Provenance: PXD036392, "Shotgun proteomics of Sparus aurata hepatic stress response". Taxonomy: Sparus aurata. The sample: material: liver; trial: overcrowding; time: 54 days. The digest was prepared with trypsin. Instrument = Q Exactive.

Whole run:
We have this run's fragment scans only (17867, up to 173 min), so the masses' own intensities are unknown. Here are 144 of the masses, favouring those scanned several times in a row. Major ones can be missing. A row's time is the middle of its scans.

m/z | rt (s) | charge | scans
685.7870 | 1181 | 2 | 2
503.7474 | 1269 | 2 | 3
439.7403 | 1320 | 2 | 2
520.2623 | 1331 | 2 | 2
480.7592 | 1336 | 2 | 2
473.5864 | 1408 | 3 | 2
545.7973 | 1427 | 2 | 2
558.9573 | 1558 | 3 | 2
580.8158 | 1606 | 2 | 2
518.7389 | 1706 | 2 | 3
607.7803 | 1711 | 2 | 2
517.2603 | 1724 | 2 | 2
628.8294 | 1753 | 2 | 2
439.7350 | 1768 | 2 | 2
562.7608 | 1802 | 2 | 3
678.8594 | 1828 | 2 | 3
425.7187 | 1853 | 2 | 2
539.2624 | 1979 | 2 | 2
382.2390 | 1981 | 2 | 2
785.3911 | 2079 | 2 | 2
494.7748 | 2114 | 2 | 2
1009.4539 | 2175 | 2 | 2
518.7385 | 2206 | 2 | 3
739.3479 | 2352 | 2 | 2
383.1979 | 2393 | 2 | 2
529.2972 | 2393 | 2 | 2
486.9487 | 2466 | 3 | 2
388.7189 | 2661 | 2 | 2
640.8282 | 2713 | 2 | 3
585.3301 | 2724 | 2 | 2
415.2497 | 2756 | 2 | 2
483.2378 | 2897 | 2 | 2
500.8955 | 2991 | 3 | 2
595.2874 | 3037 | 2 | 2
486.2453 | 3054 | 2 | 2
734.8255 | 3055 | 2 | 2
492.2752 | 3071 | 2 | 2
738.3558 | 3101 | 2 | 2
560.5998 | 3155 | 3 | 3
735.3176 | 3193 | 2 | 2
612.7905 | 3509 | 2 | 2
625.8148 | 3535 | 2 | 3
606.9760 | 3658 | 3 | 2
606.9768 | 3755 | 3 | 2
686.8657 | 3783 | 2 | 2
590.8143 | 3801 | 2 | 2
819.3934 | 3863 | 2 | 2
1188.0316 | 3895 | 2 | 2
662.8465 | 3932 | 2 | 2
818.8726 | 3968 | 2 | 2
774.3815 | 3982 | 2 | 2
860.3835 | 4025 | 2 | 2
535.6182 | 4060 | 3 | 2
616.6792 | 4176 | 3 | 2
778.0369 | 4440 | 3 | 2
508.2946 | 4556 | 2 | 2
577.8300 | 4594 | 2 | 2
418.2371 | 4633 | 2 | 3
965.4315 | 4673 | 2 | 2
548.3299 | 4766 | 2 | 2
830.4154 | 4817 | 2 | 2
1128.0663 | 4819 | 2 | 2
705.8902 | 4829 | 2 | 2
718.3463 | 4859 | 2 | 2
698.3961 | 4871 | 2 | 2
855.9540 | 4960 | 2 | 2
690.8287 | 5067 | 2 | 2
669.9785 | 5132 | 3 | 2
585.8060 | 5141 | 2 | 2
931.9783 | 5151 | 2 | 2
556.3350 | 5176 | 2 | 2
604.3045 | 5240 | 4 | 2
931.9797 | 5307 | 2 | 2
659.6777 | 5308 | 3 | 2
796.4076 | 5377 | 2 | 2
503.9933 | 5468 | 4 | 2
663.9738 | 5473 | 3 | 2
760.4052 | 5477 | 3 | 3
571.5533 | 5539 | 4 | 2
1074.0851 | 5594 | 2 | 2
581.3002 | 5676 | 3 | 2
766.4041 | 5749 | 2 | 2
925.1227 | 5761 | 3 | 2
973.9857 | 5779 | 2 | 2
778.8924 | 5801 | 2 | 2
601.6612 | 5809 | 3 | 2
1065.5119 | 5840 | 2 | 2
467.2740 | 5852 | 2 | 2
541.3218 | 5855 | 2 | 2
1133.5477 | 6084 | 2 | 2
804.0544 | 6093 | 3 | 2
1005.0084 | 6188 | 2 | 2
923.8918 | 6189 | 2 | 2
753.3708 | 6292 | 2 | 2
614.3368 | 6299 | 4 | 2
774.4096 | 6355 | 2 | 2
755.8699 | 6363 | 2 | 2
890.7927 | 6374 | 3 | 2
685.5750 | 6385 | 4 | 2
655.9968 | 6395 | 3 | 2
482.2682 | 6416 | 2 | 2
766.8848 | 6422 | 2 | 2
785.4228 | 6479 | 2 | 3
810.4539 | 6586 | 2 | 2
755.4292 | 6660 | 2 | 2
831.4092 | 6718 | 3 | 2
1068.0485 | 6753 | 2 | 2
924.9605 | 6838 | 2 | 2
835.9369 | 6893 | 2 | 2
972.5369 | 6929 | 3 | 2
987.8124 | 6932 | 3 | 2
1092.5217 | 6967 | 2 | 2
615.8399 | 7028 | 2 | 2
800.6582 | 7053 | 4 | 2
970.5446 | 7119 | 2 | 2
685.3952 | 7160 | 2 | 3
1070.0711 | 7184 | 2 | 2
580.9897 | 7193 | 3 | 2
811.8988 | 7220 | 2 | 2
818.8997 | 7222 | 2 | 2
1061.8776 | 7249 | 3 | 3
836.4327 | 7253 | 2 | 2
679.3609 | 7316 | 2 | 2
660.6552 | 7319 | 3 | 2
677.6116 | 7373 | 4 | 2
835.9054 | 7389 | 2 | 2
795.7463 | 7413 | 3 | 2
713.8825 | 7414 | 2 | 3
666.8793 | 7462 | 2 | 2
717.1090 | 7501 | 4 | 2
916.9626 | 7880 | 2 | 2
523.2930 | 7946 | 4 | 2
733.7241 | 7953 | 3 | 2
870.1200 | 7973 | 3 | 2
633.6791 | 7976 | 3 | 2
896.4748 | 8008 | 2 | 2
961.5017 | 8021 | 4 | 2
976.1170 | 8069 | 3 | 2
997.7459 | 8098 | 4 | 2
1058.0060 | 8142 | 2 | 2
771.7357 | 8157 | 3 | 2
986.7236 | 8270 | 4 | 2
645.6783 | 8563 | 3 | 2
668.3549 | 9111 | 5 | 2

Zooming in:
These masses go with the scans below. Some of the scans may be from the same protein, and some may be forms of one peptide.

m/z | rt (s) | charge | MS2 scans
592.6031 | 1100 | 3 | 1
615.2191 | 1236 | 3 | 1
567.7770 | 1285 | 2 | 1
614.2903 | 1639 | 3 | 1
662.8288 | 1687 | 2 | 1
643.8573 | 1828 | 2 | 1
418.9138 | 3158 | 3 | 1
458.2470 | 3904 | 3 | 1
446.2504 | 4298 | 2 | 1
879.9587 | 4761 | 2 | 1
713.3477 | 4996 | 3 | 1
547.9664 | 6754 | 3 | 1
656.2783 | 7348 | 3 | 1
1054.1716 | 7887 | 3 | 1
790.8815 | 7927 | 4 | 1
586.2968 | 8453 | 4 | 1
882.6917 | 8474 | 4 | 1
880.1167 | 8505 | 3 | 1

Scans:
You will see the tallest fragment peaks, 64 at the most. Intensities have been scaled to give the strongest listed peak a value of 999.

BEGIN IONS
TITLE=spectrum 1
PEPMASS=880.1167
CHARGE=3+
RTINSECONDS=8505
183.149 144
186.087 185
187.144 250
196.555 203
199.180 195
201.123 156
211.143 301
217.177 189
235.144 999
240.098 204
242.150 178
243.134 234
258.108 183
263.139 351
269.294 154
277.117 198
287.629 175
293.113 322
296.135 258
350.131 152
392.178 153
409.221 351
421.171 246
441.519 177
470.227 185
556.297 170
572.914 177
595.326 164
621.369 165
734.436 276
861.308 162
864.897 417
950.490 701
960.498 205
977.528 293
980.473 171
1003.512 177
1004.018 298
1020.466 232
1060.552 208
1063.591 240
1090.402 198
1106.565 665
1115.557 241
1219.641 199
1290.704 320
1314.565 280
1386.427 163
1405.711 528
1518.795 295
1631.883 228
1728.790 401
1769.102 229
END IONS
Suggested sequence: VYEQLSGTEILDAIENETSGTLKK
Confidence in the match: good
Peak labels: a2 = 235.144, b2 = 263.139, b3 = 392.178, internal YEQ = 421.171, y7 = 734.436, y9-NH3 = 960.498, y9 = 977.528, y19²⁺ = 1003.512, y19²⁺ 13C = 1004.018, y10 = 1106.565, y21-NH3²⁺ = 1115.557, y11 = 1219.641, y12 = 1290.704, y13 = 1405.711, y14 = 1518.795, y15 = 1631.883

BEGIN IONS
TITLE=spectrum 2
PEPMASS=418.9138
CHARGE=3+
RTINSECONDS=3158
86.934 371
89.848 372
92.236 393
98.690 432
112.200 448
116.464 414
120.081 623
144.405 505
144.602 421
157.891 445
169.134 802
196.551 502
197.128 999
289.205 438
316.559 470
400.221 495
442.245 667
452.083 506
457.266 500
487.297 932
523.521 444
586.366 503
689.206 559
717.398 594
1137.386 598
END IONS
Suggested sequence: EIVPVMVPSRK
Confidence in the match: good
Peak labels: y7-NH3²⁺ = 400.221, y8²⁺ = 457.266, y4 = 487.297, y5 = 586.366, y6 = 717.398

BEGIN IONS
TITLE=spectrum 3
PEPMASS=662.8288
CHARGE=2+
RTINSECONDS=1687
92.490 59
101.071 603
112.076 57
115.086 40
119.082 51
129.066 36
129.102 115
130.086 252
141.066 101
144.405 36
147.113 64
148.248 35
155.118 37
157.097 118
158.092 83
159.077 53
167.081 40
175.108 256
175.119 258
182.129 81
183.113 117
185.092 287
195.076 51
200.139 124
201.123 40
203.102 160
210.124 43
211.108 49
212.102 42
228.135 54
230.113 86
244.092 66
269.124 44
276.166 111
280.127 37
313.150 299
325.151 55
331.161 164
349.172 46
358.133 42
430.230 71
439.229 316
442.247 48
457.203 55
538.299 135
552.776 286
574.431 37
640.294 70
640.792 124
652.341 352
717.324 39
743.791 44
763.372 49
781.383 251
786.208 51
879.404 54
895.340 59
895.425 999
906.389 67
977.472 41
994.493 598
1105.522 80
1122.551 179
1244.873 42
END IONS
Suggested sequence: TTQVNENVYTR
Confidence in the match: firm
Peak labels: imm(Q) = 101.071, y1-NH3 = 158.092, a2 = 175.108, y1 = 175.119, b2-H2O = 185.092, internal QV-CO = 200.139, b2 = 203.102, internal TQ-H2O = 212.102, internal QV = 228.135, internal TQ = 230.113, internal NE = 244.092, y2 = 276.166, b3-H2O = 313.150, b3 = 331.161, internal NEN = 358.133, b4 = 430.230, y3 = 439.229, internal VNEN = 457.203, y4 = 538.299, y9-H2O²⁺ = 552.776, y5 = 652.341, y6-H2O = 763.372, y6 = 781.383, y7 = 895.425, y8-NH3 = 977.472, y8 = 994.493, y9-NH3 = 1105.522, y9 = 1122.551

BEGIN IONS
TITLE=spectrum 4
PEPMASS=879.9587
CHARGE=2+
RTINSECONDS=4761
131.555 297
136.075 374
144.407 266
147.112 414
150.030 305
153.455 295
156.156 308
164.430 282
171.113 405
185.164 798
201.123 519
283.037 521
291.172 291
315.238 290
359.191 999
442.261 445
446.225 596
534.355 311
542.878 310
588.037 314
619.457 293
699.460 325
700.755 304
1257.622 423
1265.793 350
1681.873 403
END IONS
Suggested sequence: ISLTSPHAMVIYSPDK
Confidence in the match: good
Peak labels: imm(Y) = 136.075, y1 = 147.112, b2 = 201.123, y3 = 359.191, y4 = 446.225, y11 = 1257.622

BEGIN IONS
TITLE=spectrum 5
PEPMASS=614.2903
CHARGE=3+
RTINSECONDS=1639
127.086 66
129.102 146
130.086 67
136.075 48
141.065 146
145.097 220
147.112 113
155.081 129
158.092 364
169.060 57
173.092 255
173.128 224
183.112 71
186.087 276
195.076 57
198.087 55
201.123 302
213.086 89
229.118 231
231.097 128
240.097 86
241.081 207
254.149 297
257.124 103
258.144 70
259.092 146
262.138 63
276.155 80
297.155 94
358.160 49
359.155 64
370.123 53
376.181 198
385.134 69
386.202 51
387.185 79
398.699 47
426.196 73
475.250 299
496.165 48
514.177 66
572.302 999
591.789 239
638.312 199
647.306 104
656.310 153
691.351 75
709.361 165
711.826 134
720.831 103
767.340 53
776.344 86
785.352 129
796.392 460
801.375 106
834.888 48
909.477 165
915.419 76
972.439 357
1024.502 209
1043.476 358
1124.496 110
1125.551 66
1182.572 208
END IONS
Suggested sequence: ATVEEEGTDISHPAQEK
Confidence in the match: firm
Peak labels: y1-H2O = 129.102, y1-NH3 = 130.086, a2 = 145.097, y1 = 147.112, b2-H2O = 155.081, b2 = 173.092, internal TV-CO = 173.128, internal TV-H2O = 183.112, internal TV = 201.123, internal VE = 229.118, internal EE-CO = 231.097, internal EE-H2O = 241.081, b3-H2O = 254.149, y2-H2O = 258.144, internal EE = 259.092, y2 = 276.155, internal PAQ = 297.155, internal VEE = 358.160, y3-H2O = 386.202, y3-NH3 = 387.185, y7²⁺ = 398.699, internal PAQE = 426.196, y4 = 475.250, y5 = 572.302, y11²⁺ = 591.789, y12-H2O²⁺ = 647.306, y12²⁺ = 656.310, y6-H2O = 691.351, y6 = 709.361, y13-H2O²⁺ = 711.826, y13²⁺ = 720.831, y14-H2O²⁺ = 776.344, y14²⁺ = 785.352, y7 = 796.392, y15²⁺ = 834.888, y8 = 909.477, y9 = 1024.502, y10 = 1125.551, y11 = 1182.572
Probable second peptide in the scan: NAAGNYYVNDK (2+, m/z 614.78): b2 = 186.087, b3 = 257.124, y2 = 262.138, y3 = 376.181, y5 = 638.312, y6 = 801.375, y7 = 915.419, y8 = 972.439, y9 = 1043.476

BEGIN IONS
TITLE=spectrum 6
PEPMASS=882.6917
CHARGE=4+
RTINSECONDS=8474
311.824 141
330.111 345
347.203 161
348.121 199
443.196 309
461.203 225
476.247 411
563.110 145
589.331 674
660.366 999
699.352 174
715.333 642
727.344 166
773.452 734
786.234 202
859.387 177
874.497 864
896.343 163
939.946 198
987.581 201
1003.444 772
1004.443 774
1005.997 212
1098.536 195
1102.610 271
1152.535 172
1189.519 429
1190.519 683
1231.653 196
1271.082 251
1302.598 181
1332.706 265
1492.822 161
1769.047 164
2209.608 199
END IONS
Suggested sequence: THTEGVTIGNHTPHGQAASIWTEDLTLALETAR
Confidence in the match: good
Peak labels: y3 = 347.203, y4 = 476.247, y5 = 589.331, y6 = 660.366, y7 = 773.452, y8 = 874.497, b19-H2O²⁺ = 939.946, y9 = 987.581, b21²⁺ = 1098.536, y10 = 1102.610, y11 = 1231.653, b24²⁺ = 1271.082, y12 = 1332.706
Probable second peptide in the scan: DMTLLWGSGSPPC[Carbamidomethyl]WR (2+, m/z 881.90): b3 = 348.121, b4 = 461.203, y5 = 715.333, y7 = 859.387, y9 = 1003.444, y10 = 1189.519, y11 = 1302.598

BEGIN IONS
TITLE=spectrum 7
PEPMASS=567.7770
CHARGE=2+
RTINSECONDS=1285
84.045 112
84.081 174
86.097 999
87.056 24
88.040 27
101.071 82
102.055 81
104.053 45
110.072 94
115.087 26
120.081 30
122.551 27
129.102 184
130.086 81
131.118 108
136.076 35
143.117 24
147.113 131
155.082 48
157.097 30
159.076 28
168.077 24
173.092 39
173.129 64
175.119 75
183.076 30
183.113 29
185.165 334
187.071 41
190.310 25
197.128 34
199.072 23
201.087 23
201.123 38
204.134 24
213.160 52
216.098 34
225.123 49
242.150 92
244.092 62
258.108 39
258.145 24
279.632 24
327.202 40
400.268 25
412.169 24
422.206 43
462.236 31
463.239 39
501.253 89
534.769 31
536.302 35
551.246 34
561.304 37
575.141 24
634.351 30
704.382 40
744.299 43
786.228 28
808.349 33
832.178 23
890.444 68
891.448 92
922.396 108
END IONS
Suggested sequence: VINEQEGMSK
Confidence in the match: firm
Peak labels: imm(E-H2O) = 84.045, imm(K-NH3) = 84.081, imm(L/I) = 86.097, imm(N) = 87.056, imm(Q) = 101.071, imm(E) = 102.055, imm(M) = 104.053, y1-H2O = 129.102, y1-NH3 = 130.086, y1 = 147.113, internal EG-CO = 159.076, a2 = 185.165, internal EG = 187.071, b2 = 213.160, internal NE-CO = 216.098, internal NE = 244.092, internal EQ = 258.108, b3 = 327.202, y4 = 422.206, y5 = 551.246, y7 = 808.349, y8 = 922.396

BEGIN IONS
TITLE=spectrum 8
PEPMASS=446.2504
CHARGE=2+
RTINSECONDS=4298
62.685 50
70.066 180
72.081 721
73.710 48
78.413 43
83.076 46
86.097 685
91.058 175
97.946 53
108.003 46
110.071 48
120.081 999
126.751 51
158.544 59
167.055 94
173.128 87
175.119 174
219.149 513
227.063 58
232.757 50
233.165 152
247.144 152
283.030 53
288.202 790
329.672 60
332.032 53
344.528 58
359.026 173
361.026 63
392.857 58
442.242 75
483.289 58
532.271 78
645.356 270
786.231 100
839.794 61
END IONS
Suggested sequence: VFIEDLR
Confidence in the match: good
Peak labels: imm(V) = 72.081, imm(L/I) = 86.097, imm(F) = 120.081, y1 = 175.119, a2 = 219.149, b2 = 247.144, y2 = 288.202, y4 = 532.271, y5 = 645.356

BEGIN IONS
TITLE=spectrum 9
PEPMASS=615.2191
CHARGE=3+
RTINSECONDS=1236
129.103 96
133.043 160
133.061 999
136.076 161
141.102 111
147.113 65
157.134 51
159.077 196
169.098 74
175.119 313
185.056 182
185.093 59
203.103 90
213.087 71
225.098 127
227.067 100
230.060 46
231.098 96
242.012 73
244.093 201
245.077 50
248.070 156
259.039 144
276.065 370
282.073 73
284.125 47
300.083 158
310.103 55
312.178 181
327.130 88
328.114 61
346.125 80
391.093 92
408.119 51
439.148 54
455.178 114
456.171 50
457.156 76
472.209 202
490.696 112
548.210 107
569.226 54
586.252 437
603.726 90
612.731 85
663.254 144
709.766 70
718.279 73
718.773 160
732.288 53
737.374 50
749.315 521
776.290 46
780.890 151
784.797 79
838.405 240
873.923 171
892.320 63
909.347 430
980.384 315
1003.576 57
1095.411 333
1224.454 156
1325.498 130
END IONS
Suggested sequence: unidentified

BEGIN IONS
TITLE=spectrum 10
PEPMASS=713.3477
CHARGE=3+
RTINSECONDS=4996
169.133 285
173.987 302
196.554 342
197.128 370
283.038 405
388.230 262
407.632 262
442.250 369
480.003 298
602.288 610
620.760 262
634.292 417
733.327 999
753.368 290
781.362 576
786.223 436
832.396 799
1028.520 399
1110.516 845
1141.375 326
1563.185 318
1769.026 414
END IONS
Suggested sequence: RYEQGFITDPVVMSPNER
Confidence in the match: good
Peak labels: internal PV-CO = 169.133, internal PV = 197.128, y5 = 602.288, b5 = 634.292, y6 = 733.327, a6 = 753.368, b6 = 781.362, y7 = 832.396, y9 = 1028.520, b9 = 1110.516

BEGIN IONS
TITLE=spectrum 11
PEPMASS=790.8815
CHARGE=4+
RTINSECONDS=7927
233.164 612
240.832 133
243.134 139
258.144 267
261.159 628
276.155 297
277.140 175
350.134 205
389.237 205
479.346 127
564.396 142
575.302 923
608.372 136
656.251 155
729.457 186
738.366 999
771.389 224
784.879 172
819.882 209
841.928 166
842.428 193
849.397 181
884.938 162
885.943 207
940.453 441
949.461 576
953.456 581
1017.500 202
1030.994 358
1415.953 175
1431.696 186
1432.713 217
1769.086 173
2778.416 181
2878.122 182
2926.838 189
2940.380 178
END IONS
Suggested sequence: IFVGGLKDDIEEDHLSEYFSQYGEIEK
Confidence in the match: good
Peak labels: a2 = 233.164, internal IE = 243.134, y2-H2O = 258.144, b2 = 261.159, y2 = 276.155, internal YGE = 350.134, y3 = 389.237, y5 = 575.302, y6 = 738.366, b14²⁺ = 784.879, y7-NH3 = 849.397, b16²⁺ = 884.938, b17-H2O²⁺ = 940.453, b17²⁺ = 949.461, y8 = 953.456, b18²⁺ = 1030.994, b13 = 1431.696

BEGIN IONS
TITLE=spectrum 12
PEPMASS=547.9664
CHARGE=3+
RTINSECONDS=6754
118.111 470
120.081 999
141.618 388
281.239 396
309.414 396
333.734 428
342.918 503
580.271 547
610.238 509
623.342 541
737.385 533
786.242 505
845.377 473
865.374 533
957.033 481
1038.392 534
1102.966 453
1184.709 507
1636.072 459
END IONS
Suggested sequence: IDDHVLVIGGDTLFK
Confidence in the match: tentative
Peak labels: imm(F) = 120.081, b5 = 580.271, y5 = 623.342, y7 = 737.385

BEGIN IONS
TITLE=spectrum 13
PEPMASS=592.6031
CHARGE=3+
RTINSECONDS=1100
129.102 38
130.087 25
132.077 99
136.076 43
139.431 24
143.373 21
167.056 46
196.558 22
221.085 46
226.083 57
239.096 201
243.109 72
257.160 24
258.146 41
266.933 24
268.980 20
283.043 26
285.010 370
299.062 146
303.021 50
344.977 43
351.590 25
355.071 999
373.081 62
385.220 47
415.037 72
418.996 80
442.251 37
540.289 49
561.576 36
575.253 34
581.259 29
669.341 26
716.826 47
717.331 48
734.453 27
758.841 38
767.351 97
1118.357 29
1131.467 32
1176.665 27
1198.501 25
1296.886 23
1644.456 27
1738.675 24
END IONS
Suggested sequence: NQTAERDEYEHQQK
Confidence in the match: good
Peak labels: y1-H2O = 129.102, y1-NH3 = 130.087, imm(Y) = 136.076, b2-NH3 = 226.083, b2 = 243.109, y2-H2O = 257.160, y2-NH3 = 258.146, y3-H2O = 385.220, y4 = 540.289, y11²⁺ = 716.826, y11²⁺ 13C = 717.331, y12-NH3²⁺ = 758.841, y12²⁺ = 767.351

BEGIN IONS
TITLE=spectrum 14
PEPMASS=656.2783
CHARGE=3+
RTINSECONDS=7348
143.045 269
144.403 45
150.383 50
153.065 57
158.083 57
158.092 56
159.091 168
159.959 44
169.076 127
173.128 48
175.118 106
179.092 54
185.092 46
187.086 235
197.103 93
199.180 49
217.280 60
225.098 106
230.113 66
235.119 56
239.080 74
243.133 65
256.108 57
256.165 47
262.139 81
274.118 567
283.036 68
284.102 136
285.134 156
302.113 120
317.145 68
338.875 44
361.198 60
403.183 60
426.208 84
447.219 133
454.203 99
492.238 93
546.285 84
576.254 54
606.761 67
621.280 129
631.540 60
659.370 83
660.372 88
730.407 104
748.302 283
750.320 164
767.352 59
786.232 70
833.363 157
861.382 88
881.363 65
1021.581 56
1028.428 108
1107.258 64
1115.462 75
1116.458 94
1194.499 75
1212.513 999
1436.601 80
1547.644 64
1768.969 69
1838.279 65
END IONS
Suggested sequence: DWTQSHPSFMEEMWR
Confidence in the match: firm
Peak labels: y1-NH3 = 158.092, imm(W) = 159.091, y1 = 175.118, internal PS = 185.092, internal SH-CO = 197.103, internal SH = 225.098, internal TQ = 230.113, internal HP = 235.119, a2 = 274.118, b2-H2O = 284.102, b2 = 302.113, internal TQS = 317.145, y2 = 361.198, internal TQSH = 454.203, y3 = 492.238, y9²⁺ = 606.761, y4 = 621.280, y5 = 750.320, y13²⁺ = 833.363, y6 = 881.363, y7 = 1028.428, y8 = 1115.462, y8 13C = 1116.458, y9-H2O = 1194.499, y9 = 1212.513, y11 = 1436.601, y12-NH3 = 1547.644
Probable second peptide in the scan: HFSGFGDISTNAAIVANDK (3+, m/z 655.32): y2 = 262.139, b2 = 285.134, y4 = 447.219, y5 = 546.285, b5 = 576.254, y6 = 659.370, y7 = 730.407, b7 = 748.302, b8 = 861.382

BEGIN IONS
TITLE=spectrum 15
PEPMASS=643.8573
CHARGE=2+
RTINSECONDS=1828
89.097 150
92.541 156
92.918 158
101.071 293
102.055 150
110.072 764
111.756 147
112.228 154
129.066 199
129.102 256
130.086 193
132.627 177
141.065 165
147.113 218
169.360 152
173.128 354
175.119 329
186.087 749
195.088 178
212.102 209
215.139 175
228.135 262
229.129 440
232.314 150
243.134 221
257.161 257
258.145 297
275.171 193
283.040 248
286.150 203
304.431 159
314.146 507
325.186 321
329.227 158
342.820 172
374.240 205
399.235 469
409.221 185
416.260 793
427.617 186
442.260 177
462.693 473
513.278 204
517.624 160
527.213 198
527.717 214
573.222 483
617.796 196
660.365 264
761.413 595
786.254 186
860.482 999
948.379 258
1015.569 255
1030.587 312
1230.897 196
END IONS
Suggested sequence: AGGAGIVTNTAVQK
Confidence in the match: firm
Peak labels: a2 = 101.071, b2 = 129.066, y1-H2O = 129.102, y1-NH3 = 130.086, y1 = 147.113, b3 = 186.087, y2-H2O = 257.161, y2-NH3 = 258.145, y2 = 275.171, a5 = 286.150, b5 = 314.146, y3 = 374.240, b6-H2O = 409.221, y6 = 660.365, y7 = 761.413, y8 = 860.482, y10 = 1030.587

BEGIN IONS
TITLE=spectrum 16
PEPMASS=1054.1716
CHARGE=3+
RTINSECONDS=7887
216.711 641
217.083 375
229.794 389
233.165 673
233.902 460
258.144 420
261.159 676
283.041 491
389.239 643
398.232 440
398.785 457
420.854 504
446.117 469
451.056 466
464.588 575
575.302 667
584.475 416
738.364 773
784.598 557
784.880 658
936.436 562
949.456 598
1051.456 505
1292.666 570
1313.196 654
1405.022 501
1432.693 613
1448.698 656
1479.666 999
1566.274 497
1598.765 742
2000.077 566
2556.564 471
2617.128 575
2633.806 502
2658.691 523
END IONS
Same neutral mass as scan 11, at another charge. Shared peaks include scan 11's b2, b14²⁺, b17²⁺, y3, y5 and y6.
Suggested sequence: IFVGGLKDDIEEDHLSEYFSQYGEIEK
Confidence in the match: good
Peak labels: a2 = 233.165, y2-H2O = 258.144, b2 = 261.159, y3 = 389.239, y5 = 575.302, y6 = 738.364, b14²⁺ = 784.880, y8-NH3 = 936.436, b17²⁺ = 949.456, y12 = 1479.666

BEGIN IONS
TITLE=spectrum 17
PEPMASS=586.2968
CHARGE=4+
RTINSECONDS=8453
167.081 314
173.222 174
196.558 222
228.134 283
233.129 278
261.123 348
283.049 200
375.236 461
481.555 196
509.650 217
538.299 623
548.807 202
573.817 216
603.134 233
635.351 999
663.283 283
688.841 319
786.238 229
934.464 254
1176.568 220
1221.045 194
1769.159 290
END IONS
Suggested sequence: INVFHWHIVDDPSFPYLSR
Confidence in the match: good
Peak labels: b2 = 228.134, internal PY-CO = 233.129, internal PY = 261.123, y3 = 375.236, y4 = 538.299, b9²⁺ = 573.817, y5 = 635.351, b11²⁺ = 688.841, b7 = 934.464

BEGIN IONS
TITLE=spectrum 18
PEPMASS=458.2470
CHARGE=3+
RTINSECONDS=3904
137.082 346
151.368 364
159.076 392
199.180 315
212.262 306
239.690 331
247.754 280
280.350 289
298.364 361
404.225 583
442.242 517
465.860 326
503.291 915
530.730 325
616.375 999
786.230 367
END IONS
Suggested sequence: MNSEPVVIVSAAR
Confidence in the match: good
Peak labels: y4 = 404.225, y5 = 503.291, y6 = 616.375

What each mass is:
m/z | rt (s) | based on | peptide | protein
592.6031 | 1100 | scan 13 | NQTAERDEYEHQQK | HSPA8
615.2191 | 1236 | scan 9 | unlabelled | -
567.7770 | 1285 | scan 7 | VINEQEGMSK | ASS1
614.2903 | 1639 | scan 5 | ATVEEEGTDISHPAQEK | Uncharacterized protein (A0A671UC62)
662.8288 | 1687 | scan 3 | TTQVNENVYTR | Soluble scavenger receptor cysteine-rich domain-containing protein SSC5D (A0A671VY82)
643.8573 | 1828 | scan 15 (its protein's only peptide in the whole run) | AGGAGIVTNTAVQK | non-specific serine/threonine protein kinase (A0A671Y3S1) (rests on one peptide)
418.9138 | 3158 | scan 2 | EIVPVMVPSRK | ACAT2
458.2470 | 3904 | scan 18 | MNSEPVVIVSAAR | ACAT2
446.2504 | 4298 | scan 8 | VFIEDLR | ASS1
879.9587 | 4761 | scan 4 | ISLTSPHAMVIYSPDK | Soluble scavenger receptor cysteine-rich domain-containing protein SSC5D (A0A671VY82)
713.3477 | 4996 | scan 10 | RYEQGFITDPVVMSPNER | IMPDH2
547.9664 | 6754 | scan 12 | IDDHVLVIGGDTLFK (uncertain) | Zgc:136439 (A0A671V3I8), if the peptide is right
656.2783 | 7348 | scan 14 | DWTQSHPSFMEEMWR | aldh16a1
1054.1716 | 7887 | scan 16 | IFVGGLKDDIEEDHLSEYFSQYGEIEK | HNRNPA0
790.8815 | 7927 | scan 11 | IFVGGLKDDIEEDHLSEYFSQYGEIEK | HNRNPA0
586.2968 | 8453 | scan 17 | INVFHWHIVDDPSFPYLSR | HEXB
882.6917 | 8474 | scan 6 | THTEGVTIGNHTPHGQAASIWTEDLTLALETAR | aldh16a1
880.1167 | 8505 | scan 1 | VYEQLSGTEILDAIENETSGTLKK | anxa13

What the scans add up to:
- Scans 2 and 18: 2 peptides of Acetyl-CoA acetyltransferase 2 (ACAT2, A0A671V261). These scans cover residues 5-17 and 203-213 of its 399 residues.
- Scans 3 and 4: 2 peptides of Soluble scavenger receptor cysteine-rich domain-containing protein SSC5D (LOC115573554, A0A671VY82). These scans cover residues 1052-1067 and 1224-1234 of its 1270 residues.
- Scans 6 and 14: 2 peptides of Aldehyde dehydrogenase 16 family, member A1 (aldh16a1, A0A671X9Q7). These scans cover residues 398-430 and 772-786 of its 799 residues.
- Scans 7 and 8: 2 peptides of Argininosuccinate synthase (ASS1, A0A671YST2). These scans cover residues 58-64 and 234-243 of its 412 residues.